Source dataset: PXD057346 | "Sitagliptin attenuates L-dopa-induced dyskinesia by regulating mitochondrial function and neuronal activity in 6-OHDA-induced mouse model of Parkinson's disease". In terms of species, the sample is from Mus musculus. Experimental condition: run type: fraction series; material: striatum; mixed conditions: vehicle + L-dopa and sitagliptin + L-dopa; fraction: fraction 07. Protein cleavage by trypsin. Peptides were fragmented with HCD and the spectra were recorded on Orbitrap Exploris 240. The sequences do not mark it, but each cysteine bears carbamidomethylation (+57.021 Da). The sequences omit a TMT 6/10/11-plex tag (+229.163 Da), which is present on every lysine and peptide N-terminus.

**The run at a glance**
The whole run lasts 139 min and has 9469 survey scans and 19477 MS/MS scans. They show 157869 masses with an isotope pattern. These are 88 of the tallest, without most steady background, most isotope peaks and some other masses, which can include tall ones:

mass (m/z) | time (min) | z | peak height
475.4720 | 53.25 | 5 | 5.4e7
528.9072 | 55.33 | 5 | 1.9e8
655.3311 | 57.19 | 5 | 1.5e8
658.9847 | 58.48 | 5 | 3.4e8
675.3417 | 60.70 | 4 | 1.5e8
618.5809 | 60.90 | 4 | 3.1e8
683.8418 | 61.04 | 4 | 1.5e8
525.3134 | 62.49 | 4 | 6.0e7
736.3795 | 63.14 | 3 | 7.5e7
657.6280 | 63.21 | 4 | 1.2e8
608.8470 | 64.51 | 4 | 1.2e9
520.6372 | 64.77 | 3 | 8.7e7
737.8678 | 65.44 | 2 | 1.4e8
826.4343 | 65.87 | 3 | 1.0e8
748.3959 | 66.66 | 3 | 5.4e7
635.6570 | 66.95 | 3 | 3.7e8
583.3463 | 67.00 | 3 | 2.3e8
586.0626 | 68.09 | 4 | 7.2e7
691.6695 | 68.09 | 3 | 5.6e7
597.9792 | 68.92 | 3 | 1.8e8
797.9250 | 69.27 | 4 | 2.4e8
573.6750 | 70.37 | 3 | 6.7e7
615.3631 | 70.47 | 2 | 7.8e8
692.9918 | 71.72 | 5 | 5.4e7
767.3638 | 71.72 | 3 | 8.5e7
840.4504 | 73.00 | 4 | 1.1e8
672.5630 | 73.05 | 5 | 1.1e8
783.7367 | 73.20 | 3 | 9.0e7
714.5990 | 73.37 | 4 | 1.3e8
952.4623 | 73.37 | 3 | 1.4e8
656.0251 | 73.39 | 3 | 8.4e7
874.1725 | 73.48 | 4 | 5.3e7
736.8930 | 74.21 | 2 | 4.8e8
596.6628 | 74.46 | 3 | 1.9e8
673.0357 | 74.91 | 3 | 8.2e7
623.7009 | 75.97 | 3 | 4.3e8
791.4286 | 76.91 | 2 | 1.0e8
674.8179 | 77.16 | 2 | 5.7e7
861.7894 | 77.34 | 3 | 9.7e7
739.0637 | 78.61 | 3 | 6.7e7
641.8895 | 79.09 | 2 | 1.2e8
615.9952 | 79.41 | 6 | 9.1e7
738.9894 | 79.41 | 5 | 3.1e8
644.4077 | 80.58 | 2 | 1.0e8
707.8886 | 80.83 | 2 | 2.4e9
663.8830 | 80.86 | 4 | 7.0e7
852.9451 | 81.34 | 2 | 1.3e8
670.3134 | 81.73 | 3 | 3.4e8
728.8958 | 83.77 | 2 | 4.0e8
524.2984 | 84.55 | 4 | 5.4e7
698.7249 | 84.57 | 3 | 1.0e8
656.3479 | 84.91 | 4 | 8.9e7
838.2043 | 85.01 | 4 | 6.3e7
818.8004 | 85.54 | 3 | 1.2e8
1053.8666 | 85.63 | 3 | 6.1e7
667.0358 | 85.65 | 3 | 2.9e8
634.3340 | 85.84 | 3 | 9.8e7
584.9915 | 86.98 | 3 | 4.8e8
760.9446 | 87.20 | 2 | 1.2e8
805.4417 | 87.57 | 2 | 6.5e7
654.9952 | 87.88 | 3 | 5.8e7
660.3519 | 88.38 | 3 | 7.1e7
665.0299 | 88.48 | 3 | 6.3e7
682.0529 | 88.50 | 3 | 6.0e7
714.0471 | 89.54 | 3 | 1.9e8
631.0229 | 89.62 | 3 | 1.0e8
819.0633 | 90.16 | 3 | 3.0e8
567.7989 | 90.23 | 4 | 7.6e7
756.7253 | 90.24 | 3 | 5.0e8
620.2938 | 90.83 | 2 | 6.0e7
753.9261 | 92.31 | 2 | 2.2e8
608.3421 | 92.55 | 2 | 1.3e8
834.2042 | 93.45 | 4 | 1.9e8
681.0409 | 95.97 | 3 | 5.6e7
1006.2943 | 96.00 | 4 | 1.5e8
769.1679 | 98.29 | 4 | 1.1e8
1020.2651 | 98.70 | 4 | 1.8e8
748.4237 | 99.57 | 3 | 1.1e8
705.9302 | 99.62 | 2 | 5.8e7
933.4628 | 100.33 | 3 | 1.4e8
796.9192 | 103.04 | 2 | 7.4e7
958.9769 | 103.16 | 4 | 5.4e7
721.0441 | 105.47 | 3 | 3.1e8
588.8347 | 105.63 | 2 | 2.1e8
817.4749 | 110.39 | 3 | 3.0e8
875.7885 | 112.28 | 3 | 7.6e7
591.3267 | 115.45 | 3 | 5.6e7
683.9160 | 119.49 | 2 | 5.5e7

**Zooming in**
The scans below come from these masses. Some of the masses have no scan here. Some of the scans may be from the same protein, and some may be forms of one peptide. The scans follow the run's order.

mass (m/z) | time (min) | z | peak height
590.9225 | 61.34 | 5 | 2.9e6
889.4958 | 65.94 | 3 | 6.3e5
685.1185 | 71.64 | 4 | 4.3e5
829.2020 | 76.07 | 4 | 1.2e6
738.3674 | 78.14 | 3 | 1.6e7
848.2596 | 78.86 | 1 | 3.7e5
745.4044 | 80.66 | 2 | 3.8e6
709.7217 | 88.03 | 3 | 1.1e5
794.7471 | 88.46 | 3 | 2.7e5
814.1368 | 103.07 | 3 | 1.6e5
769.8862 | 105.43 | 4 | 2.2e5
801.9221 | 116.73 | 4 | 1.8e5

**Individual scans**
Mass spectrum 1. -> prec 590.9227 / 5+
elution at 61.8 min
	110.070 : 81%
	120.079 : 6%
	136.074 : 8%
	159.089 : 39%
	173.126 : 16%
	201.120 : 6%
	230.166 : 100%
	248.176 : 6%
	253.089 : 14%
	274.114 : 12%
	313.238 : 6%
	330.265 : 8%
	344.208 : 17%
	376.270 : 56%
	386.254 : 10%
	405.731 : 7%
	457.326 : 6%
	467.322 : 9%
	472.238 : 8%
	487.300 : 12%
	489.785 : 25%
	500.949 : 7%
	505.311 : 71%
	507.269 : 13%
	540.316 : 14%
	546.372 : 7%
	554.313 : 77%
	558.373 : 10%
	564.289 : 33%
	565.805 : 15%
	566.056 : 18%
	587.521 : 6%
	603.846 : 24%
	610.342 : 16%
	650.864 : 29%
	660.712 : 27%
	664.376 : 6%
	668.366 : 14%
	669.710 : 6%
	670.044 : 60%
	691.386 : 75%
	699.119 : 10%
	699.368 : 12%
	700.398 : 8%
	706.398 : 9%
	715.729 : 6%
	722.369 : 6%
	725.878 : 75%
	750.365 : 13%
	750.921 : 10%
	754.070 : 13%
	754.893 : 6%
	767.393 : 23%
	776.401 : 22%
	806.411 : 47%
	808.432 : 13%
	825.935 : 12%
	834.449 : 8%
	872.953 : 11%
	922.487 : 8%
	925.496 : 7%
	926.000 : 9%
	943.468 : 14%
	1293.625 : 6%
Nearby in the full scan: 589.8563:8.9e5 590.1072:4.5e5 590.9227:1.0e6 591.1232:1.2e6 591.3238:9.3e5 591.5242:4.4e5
Leading candidate: NYGWKVEDTVKHDWEK (prob. 99%)
Peaks accounted for: 230.17 tag ion, 110.07 imm H, 554.31 b5^2, 725.88 b8^2, 691.39 y3, 505.31 y2, 670.04 b11^3, 376.27 y1, 806.41 y4, 159.09 imm W, 564.29 b3, 650.86 y6^2, 603.85 b6^2, 767.39 b9-H2O^2, 776.40 b9^2, 344.21 b1, 610.34 KHD internal, 173.13 TV-CO internal, 253.09 HD internal, 943.47 y5, 668.37 b7^2, 808.43 y9^2, 750.37 b4, 754.07 b13^3, 507.27 b2, 487.30 y2-H2O, 825.94 b10^2, 872.95 y10^2, 558.37 TVK internal, 750.92 y8^2, 472.24 y5^2, 136.07 imm Y, 922.49 y11^2, 700.40 y7^2, 500.95 y8^3, 201.12 TV internal, 715.73 b12^3, 722.37 a4, 587.52 precursor-NH3^5, 457.33 KV internal

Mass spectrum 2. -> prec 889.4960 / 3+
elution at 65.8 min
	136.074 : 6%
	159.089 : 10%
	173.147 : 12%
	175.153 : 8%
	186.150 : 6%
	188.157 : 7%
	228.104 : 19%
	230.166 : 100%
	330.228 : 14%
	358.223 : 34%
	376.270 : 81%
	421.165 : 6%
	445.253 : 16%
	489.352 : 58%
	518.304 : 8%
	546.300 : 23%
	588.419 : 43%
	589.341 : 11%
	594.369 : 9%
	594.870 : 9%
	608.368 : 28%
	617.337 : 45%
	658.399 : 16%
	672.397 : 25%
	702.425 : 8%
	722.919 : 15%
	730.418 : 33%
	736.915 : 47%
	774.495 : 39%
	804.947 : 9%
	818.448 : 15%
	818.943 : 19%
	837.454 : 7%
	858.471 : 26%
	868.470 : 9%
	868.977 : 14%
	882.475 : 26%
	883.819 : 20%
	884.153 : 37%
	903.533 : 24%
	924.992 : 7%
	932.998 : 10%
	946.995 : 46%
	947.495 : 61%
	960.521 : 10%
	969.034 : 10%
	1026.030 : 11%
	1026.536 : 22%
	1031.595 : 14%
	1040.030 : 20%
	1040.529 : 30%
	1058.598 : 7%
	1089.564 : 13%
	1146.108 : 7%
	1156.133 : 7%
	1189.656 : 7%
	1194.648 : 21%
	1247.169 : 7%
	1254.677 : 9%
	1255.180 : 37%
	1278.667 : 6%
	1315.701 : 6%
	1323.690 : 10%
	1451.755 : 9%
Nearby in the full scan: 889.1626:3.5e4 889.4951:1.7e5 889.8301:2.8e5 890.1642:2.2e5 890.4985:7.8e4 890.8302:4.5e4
Leading candidate: QSTAIQKQEYQEWVIK (prob. 99%)
Peaks accounted for: 230.17 tag ion, 376.27 y1, 947.50 b12^2 isotope, 489.35 y2, 736.92 b9^2, 947.00 b12^2, 617.34 b4, 588.42 y3, 774.50 y4, 884.15 precursor-NH3^3 isotope, 358.22 b1, 730.42 b5, 1040.53 b13^2 isotope, 608.37 b7^2, 858.47 b6, 882.48 b11^2, 672.40 b8^2, 903.53 y5, 546.30 b3, 1194.65 y7, 1040.03 b13^2, 883.82 precursor-NH3^3, 818.94 b10^2 isotope, 445.25 b2, 818.45 b10^2, 330.23 a1, 1031.60 y6, 1089.56 b14^2, 589.34 a4, 969.03 y11^2, 159.09 imm W, 960.52 y11-NH3^2, 1323.69 y8, 1451.76 y9, 702.43 a5, 518.30 a3, 1146.11 b15^2, 421.17 QEY internal, 136.07 imm Y

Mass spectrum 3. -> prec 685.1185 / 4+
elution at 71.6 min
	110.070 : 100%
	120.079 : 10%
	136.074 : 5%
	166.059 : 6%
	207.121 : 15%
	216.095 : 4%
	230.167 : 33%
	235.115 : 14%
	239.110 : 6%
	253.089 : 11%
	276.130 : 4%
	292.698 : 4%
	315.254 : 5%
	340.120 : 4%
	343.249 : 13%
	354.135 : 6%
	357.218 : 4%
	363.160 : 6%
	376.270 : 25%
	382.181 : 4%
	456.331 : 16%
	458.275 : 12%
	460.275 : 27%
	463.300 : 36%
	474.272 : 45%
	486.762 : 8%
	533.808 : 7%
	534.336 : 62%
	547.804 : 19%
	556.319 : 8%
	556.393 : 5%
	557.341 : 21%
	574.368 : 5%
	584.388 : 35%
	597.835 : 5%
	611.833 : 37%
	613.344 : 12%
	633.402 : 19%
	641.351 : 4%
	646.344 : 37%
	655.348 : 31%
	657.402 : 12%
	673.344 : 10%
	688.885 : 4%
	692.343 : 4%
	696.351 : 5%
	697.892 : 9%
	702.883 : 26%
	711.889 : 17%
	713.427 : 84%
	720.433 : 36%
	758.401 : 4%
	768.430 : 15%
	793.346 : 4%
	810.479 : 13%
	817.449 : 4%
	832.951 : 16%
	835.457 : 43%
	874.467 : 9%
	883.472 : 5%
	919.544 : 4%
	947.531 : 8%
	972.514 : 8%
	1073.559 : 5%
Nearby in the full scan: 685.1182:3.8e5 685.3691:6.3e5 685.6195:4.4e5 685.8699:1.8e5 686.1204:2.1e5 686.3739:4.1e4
Leading candidate: ILQEPHFQSLLETHDSVASK (prob. 99%)
Peaks accounted for: 110.07 imm H, 713.43 b4, 534.34 y3, 474.27 b6^2, 835.46 y6, 611.83 b8^2, 646.34 b9-H2O^2, 720.43 y5, 463.30 y2, 584.39 b3, 230.17 tag ion, 655.35 b9^2, 702.88 b10-H2O^2, 376.27 y1, 633.40 y4, 547.80 b7^2, 711.89 b10^2, 832.95 b12^2, 456.33 b2, 207.12 PH-CO internal, 768.43 b11^2, 235.12 PH internal, 810.48 b5, 343.25 b1, 253.09 HD internal, 120.08 imm F, 673.34 b15^3, 874.47 b13-H2O^2, 486.76 y7^2, 947.53 b6, 972.51 y7, 239.11 TH internal, 363.16 FQS internal, 354.14 THD internal, 883.47 b13^2, 556.39 a3, 1073.56 y8, 315.25 a1, 919.54 a6, 276.13 FQ internal, 817.45 y6-H2O, 758.40 y12^2, 382.18 PHF internal, 340.12 HDS internal, 216.10 QS internal

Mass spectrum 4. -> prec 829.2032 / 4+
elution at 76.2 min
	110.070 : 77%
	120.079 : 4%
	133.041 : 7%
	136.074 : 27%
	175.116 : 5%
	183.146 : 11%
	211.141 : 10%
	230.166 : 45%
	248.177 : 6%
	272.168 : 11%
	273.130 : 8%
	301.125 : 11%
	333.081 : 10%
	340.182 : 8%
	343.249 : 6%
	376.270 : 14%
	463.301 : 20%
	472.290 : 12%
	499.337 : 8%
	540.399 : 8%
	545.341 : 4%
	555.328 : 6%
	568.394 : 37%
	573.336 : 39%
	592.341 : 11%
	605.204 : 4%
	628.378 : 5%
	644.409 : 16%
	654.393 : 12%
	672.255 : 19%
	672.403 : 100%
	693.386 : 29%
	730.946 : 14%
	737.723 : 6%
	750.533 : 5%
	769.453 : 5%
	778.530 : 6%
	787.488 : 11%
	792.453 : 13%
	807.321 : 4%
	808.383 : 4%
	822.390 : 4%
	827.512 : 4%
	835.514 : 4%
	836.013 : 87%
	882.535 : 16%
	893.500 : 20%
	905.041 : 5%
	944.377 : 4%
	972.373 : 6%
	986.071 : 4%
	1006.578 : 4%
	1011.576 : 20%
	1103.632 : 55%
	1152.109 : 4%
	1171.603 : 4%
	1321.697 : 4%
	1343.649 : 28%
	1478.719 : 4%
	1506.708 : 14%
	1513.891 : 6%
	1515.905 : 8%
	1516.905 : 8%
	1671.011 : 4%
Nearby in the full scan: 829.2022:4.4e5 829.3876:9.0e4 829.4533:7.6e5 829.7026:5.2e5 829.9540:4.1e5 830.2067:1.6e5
Leading candidate: LETVPLECGDYHPLKPITVTESK (prob. 99%)
Peaks accounted for: 672.40 b4, 836.01 y11^2, 110.07 imm H, 1103.63 y8, 230.17 tag ion, 573.34 b3, 568.39 PLK internal, 693.39 y4, 1343.65 b10, 136.07 imm Y, 893.50 y6, 1011.58 b7, 463.30 y2, 672.26 PLECGD internal, 644.41 a4, 882.54 b6, 730.95 y9^2, 1506.71 b11, 376.27 y1, 792.45 y5, 654.39 b4-H2O, 472.29 b2, 301.13 YH internal, 592.34 y3, 183.15 PL-CO internal, 787.49 y10^2, 333.08 CGD internal, 211.14 PL internal, 340.18 PLE internal, 273.13 YH-CO internal, 133.04 imm C(cam), 343.25 b1, 778.53 PLKPI internal, 737.72 b15^3, 555.33 b3-H2O, 769.45 b5, 545.34 a3, 1006.58 y7, 822.39 b12^2, 1321.70 y19^2, 1152.11 y16^2, 1171.60 b8, 1478.72 a11, 1671.01 y11, 986.07 y13^2

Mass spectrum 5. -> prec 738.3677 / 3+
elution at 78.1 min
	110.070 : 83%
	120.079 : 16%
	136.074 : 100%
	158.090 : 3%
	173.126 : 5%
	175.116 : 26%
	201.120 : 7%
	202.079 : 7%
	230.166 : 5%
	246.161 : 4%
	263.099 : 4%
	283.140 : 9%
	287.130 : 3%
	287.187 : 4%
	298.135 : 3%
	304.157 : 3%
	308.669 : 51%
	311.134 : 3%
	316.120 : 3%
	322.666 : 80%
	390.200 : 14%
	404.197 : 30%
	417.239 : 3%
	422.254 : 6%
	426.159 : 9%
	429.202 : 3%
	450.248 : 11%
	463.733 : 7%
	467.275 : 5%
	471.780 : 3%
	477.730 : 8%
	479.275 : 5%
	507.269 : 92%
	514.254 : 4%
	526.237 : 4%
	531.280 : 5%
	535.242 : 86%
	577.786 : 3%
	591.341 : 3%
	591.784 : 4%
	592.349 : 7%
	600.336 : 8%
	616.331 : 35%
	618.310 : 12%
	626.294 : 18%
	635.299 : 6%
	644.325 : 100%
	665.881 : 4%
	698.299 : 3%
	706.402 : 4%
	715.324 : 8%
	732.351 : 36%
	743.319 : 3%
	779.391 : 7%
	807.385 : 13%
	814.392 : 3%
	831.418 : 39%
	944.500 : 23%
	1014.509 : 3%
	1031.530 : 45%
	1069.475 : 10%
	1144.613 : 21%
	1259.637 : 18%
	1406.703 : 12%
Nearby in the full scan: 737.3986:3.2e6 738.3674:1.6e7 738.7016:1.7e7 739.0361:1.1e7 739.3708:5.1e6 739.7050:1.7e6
Leading candidate: GYGHYFDLSLVNSNLER (prob. 99%)
Peaks accounted for: 136.07 imm Y, 644.33 b4, 507.27 b3, 535.24 b7^2, 110.07 imm H, 322.67 b4^2, 1031.53 y9, 831.42 y7, 732.35 y6, 616.33 a4, 404.20 b5^2, 175.12 y1, 944.50 y8, 1144.61 y10, 626.29 b9-H2O^2, 1259.64 y11, 120.08 imm F, 807.39 b5, 618.31 y5, 1406.70 y12, 450.25 b2, 1069.48 b7, 426.16 YFD internal, 283.14 YF-CO internal, 477.73 b6^2, 715.32 y6-NH3, 201.12 LS internal, 202.08 NS internal, 779.39 a5, 422.25 a2, 635.30 b9^2, 479.28 a3, 230.17 tag ion, 531.28 y4, 173.13 LS-CO internal, 263.10 FD internal, 591.78 b8^2, 287.19 b1, 526.24 b7-H2O^2, 514.25 y4-NH3, 311.13 YF internal, 316.12 NSN internal, 429.20 NSNL internal, 1014.51 y9-NH3, 417.24 y3, 287.13 y2-NH3, 304.16 y2, 814.39 y7-NH3, 158.09 y1-NH3

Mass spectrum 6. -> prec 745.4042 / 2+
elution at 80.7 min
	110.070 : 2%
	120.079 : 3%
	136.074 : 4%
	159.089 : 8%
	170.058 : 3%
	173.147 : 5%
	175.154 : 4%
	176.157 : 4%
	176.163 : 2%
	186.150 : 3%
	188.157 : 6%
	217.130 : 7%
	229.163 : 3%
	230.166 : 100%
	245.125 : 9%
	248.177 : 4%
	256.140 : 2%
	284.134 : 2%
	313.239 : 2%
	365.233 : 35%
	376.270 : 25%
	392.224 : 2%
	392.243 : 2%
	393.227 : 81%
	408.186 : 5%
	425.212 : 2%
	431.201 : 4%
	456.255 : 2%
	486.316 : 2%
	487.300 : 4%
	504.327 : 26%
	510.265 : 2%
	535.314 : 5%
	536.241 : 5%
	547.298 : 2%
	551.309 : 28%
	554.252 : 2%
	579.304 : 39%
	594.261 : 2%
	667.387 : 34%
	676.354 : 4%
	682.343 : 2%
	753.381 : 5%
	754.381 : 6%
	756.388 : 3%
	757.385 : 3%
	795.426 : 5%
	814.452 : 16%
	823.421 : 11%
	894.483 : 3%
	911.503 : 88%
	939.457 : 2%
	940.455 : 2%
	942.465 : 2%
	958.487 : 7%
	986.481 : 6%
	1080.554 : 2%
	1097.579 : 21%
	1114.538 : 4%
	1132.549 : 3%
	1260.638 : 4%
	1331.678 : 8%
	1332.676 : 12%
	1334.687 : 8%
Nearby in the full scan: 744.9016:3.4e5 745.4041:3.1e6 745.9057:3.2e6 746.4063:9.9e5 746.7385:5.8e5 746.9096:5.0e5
Leading candidate: YWPFYQK (prob. 99%)
Peaks accounted for: 230.17 tag ion, 911.50 y5, 393.23 b1, 579.30 b2, 365.23 a1, 667.39 y3, 551.31 a2, 504.33 y2, 376.27 y1, 1097.58 y6, 814.45 y4, 823.42 b4, 245.13 PF internal, 159.09 imm W, 217.13 PF-CO internal, 958.49 a5, 986.48 b5, 795.43 a4, 408.19 PFY internal, 536.24 PFYQ internal, 676.35 b3, 136.07 imm Y, 487.30 y2-NH3, 431.20 WPF internal, 1114.54 b6, 120.08 imm F, 894.48 y5-NH3, 456.26 y5^2, 1080.55 y6-NH3, 486.32 y2-H2O, 256.14 WP-CO internal, 284.13 WP internal, 594.26 WPFY internal

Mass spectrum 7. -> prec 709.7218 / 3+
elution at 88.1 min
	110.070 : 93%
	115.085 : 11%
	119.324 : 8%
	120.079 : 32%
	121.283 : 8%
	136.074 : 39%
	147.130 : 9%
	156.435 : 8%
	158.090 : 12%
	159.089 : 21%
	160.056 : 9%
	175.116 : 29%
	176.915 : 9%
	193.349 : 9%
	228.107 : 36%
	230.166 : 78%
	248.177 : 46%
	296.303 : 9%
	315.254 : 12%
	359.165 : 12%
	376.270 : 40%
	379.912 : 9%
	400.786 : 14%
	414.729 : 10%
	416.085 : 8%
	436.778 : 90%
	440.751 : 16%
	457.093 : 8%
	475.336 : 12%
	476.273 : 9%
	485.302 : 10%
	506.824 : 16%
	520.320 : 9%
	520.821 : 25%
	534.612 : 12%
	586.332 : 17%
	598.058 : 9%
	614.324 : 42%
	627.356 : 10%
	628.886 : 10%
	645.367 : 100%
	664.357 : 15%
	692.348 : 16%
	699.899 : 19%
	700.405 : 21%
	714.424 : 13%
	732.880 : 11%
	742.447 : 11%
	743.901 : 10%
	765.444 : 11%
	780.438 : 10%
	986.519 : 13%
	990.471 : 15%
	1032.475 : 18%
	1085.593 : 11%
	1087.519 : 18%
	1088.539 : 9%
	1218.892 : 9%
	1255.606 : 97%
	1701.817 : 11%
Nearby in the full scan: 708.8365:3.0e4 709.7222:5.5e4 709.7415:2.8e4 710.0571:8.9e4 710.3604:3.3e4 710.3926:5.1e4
Leading candidate: IGKDPAPFNLYMFR (prob. 90%)
Peaks accounted for: 1255.61 y10, 436.78 b4^2, 230.17 tag ion, 136.07 imm Y, 120.08 imm F, 175.12 y1, 520.82 b6^2, 700.41 b9^2 isotope, 699.90 b9^2, 1087.52 y8, 990.47 y7, 359.17 PFN internal, 315.25 a1, 158.09 y1-NH3, 485.30 b5^2, 627.36 GKDP internal

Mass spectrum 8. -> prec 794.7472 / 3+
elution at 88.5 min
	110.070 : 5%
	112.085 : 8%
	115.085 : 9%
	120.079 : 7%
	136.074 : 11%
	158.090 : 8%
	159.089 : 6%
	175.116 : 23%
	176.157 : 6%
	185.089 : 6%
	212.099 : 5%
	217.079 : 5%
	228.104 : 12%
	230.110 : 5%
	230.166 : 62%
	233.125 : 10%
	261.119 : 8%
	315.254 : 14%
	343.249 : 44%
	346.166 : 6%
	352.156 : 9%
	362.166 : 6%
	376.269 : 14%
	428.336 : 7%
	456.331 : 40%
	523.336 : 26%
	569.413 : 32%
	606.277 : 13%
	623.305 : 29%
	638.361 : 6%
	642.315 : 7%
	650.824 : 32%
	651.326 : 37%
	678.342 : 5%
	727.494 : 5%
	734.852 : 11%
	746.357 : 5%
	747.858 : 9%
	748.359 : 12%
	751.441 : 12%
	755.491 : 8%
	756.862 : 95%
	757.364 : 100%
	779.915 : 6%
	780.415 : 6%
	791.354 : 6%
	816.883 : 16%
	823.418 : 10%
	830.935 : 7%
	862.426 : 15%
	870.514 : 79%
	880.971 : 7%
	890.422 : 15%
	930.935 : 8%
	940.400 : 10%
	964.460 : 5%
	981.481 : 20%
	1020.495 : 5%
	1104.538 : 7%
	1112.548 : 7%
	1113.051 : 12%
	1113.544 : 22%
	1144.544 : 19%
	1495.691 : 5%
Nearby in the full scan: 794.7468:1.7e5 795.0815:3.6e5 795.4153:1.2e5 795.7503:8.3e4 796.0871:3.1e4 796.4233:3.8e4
Leading candidate: LILWDPDRYGTTVPYTSR (prob. 99%)
Peaks accounted for: 757.36 y13^2 isotope, 756.86 y13^2, 870.51 b5, 230.17 tag ion, 343.25 b1, 456.33 b2, 651.33 y11^2 isotope, 569.41 b3, 650.82 y11^2, 623.31 y5, 175.12 y1, 981.48 y9, 1144.54 y10, 315.25 a1, 606.28 y5-NH3, 748.36 y13-H2O^2 isotope, 136.07 imm Y, 233.13 PY-CO internal, 823.42 y7, 747.86 y13-H2O^2, 112.09 imm R-NH3, 755.49 b4, 261.12 PY internal, 158.09 y1-NH3, 642.32 y11-NH3^2, 830.94 b12^2, 428.34 a2, 362.17 PYT internal, 780.42 b11^2, 159.09 imm W, 346.17 y3-NH3, 1020.50 y17^2, 727.49 a4, 1495.69 y13-NH3, 964.46 y9-NH3

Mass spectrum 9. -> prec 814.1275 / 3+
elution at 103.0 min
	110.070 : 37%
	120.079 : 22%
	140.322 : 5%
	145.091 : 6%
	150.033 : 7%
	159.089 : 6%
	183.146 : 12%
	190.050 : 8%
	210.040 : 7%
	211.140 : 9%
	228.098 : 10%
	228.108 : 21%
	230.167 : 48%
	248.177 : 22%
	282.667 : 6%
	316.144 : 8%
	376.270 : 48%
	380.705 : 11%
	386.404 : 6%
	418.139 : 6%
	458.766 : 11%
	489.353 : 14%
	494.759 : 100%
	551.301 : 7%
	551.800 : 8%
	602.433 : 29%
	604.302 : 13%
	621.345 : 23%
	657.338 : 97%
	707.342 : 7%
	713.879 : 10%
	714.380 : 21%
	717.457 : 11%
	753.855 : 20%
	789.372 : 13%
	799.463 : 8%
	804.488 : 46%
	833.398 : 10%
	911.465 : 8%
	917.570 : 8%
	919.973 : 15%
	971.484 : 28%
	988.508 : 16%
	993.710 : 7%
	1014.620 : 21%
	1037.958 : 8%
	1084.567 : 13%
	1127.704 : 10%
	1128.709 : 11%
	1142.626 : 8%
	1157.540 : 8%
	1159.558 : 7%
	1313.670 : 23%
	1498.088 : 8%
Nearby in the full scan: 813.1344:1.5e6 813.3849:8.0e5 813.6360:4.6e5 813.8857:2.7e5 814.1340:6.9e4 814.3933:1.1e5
Leading candidate: GTSQ[Deamidated]RLDLPDLPLSDLLK (prob. 95%)
Peaks accounted for: 494.76 b7^2, 657.34 b10^2, 230.17 tag ion, 376.27 y1, 804.49 y5, 602.43 y3, 971.48 b7-NH3, 1313.67 b10, 1014.62 y7, 988.51 b7, 919.97 b15^2, 489.35 y2, 604.30 b4, 1084.57 b8-NH3, 183.15 LP-CO internal, 717.46 y4, 1128.71 y8 isotope, 380.71 b5^2, 713.88 b11^2, 1127.70 y8, 211.14 LP internal, 911.47 b15-NH3^2, 917.57 y6, 551.80 b8^2 isotope, 316.14 LSD internal, 551.30 b8^2

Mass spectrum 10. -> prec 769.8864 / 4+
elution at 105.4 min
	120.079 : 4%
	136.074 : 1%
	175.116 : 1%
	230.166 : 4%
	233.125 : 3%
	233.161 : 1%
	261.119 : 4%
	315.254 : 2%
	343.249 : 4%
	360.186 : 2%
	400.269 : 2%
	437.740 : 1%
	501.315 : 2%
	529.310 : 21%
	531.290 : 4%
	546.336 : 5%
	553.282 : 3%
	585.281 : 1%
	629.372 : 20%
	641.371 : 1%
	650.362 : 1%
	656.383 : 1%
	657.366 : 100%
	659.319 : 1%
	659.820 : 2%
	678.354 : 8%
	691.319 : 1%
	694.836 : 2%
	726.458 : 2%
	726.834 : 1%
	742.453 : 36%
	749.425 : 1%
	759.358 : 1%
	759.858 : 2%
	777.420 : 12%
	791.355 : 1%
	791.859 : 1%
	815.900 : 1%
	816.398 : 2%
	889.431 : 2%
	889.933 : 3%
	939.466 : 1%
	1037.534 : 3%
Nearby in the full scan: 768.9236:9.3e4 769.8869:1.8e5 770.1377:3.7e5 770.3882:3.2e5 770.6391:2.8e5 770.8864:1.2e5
Leading candidate: TAEFVPYVVFIEAPDYETLRAM[Oxidation]NR (prob. 90%)
Peaks accounted for: 777.42 b5, 678.35 b4, 120.08 imm F, 531.29 b3, 230.17 tag ion, 1037.53 b7, 553.28 y9-CH4SO^2, 759.86 y13-CH4SO^2 isotope, 694.84 y12-CH4SO^2, 659.82 y11-CH4SO^2 isotope, 659.32 y11-CH4SO^2, 759.36 y13-CH4SO^2, 650.36 a4, 791.86 y13^2 isotope, 749.43 a5, 136.07 imm Y, 726.83 y12^2, 175.12 y1, 585.28 y9^2, 691.32 y11^2, 791.36 y13^2

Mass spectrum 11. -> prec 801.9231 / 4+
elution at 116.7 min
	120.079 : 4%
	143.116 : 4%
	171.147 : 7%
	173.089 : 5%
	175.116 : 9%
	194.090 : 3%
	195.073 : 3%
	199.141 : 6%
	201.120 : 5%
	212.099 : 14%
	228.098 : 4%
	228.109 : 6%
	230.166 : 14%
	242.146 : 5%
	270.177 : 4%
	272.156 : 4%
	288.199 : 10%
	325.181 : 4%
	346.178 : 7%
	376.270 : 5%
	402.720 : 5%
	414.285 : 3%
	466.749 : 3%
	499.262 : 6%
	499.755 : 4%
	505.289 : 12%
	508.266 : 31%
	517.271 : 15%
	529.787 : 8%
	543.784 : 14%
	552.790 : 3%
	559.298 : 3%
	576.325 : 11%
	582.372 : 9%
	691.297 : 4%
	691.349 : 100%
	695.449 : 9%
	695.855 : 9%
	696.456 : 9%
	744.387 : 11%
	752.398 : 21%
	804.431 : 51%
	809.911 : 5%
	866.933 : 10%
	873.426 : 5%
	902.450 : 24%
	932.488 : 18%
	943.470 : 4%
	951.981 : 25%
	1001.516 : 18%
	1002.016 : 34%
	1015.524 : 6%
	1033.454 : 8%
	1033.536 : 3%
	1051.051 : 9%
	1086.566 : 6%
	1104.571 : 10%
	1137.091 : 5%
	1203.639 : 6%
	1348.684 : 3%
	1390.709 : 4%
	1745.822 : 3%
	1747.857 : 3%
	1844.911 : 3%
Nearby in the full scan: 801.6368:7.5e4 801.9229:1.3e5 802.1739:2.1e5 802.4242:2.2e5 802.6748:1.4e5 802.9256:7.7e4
Leading candidate: FQADLQTAVVVANDIKCEAQQELR (prob. 99%)
Peaks accounted for: 691.35 b4, 804.43 b5, 1002.02 y15^2 isotope, 951.98 y14^2, 902.45 y13^2, 752.40 y10^2, 932.49 b6, 1001.52 y15^2, 230.17 tag ion, 505.29 b2, 576.33 b3, 744.39 y6, 866.93 y12^2, 288.20 y2, 1104.57 b8, 1051.05 y16^2, 175.12 y1, 695.86 y9^2, 1033.45 y8, 171.15 VV-CO internal, 1086.57 y17^2, 199.14 VV internal, 1015.52 b7-H2O, 1203.64 b9, 809.91 y11^2, 1137.09 y18^2, 242.15 LQ internal, 173.09 TA internal, 873.43 y7, 272.16 TAV internal, 943.47 y14-NH3^2, 1390.71 y9, 270.18 AVV internal, 120.08 imm F, 1033.54 b7, 559.30 b3-NH3

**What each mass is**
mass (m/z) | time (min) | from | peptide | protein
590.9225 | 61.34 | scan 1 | NYGWKVEDTVKHDWEK | Txnrd1
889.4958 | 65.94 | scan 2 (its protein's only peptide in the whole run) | QSTAIQKQEYQEWVIK | Ferry3 (rests on one peptide)
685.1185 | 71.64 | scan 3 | ILQEPHFQSLLETHDSVASK | Mpp2
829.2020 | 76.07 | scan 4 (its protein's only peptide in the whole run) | LETVPLECGDYHPLKPITVTESK | Vps35l (rests on one peptide)
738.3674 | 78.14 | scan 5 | GYGHYFDLSLVNSNLER | Mpp2
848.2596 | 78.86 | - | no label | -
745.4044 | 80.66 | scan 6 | YWPFYQK | Gatm
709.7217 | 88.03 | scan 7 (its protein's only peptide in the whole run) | IGKDPAPFNLYMFR | Tenm3 (rests on one peptide)
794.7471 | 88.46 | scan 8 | LILWDPDRYGTTVPYTSR | Mpp2
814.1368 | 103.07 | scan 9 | GTSQ[Deamidated]RLDLPDLPLSDLLK | Specc1
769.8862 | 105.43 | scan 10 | TAEFVPYVVFIEAPDYETLRAM[Oxidation]NR | Mpp2
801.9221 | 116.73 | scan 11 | FQADLQTAVVVANDIKCEAQQELR | Specc1

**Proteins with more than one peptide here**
- Scans 3, 5, 8 and 10: 4 peptides of MAGUK p55 subfamily member 2 (Mpp2, Q9WV34). These scans cover residues 94-113, 370-387, 458-481 and 511-527 of its 552 residues.
- Scans 9 and 11: 2 peptides of Cytospin-B (Specc1, Q5SXY1). These scans cover residues 724-747 and 880-897 of its 1067 residues.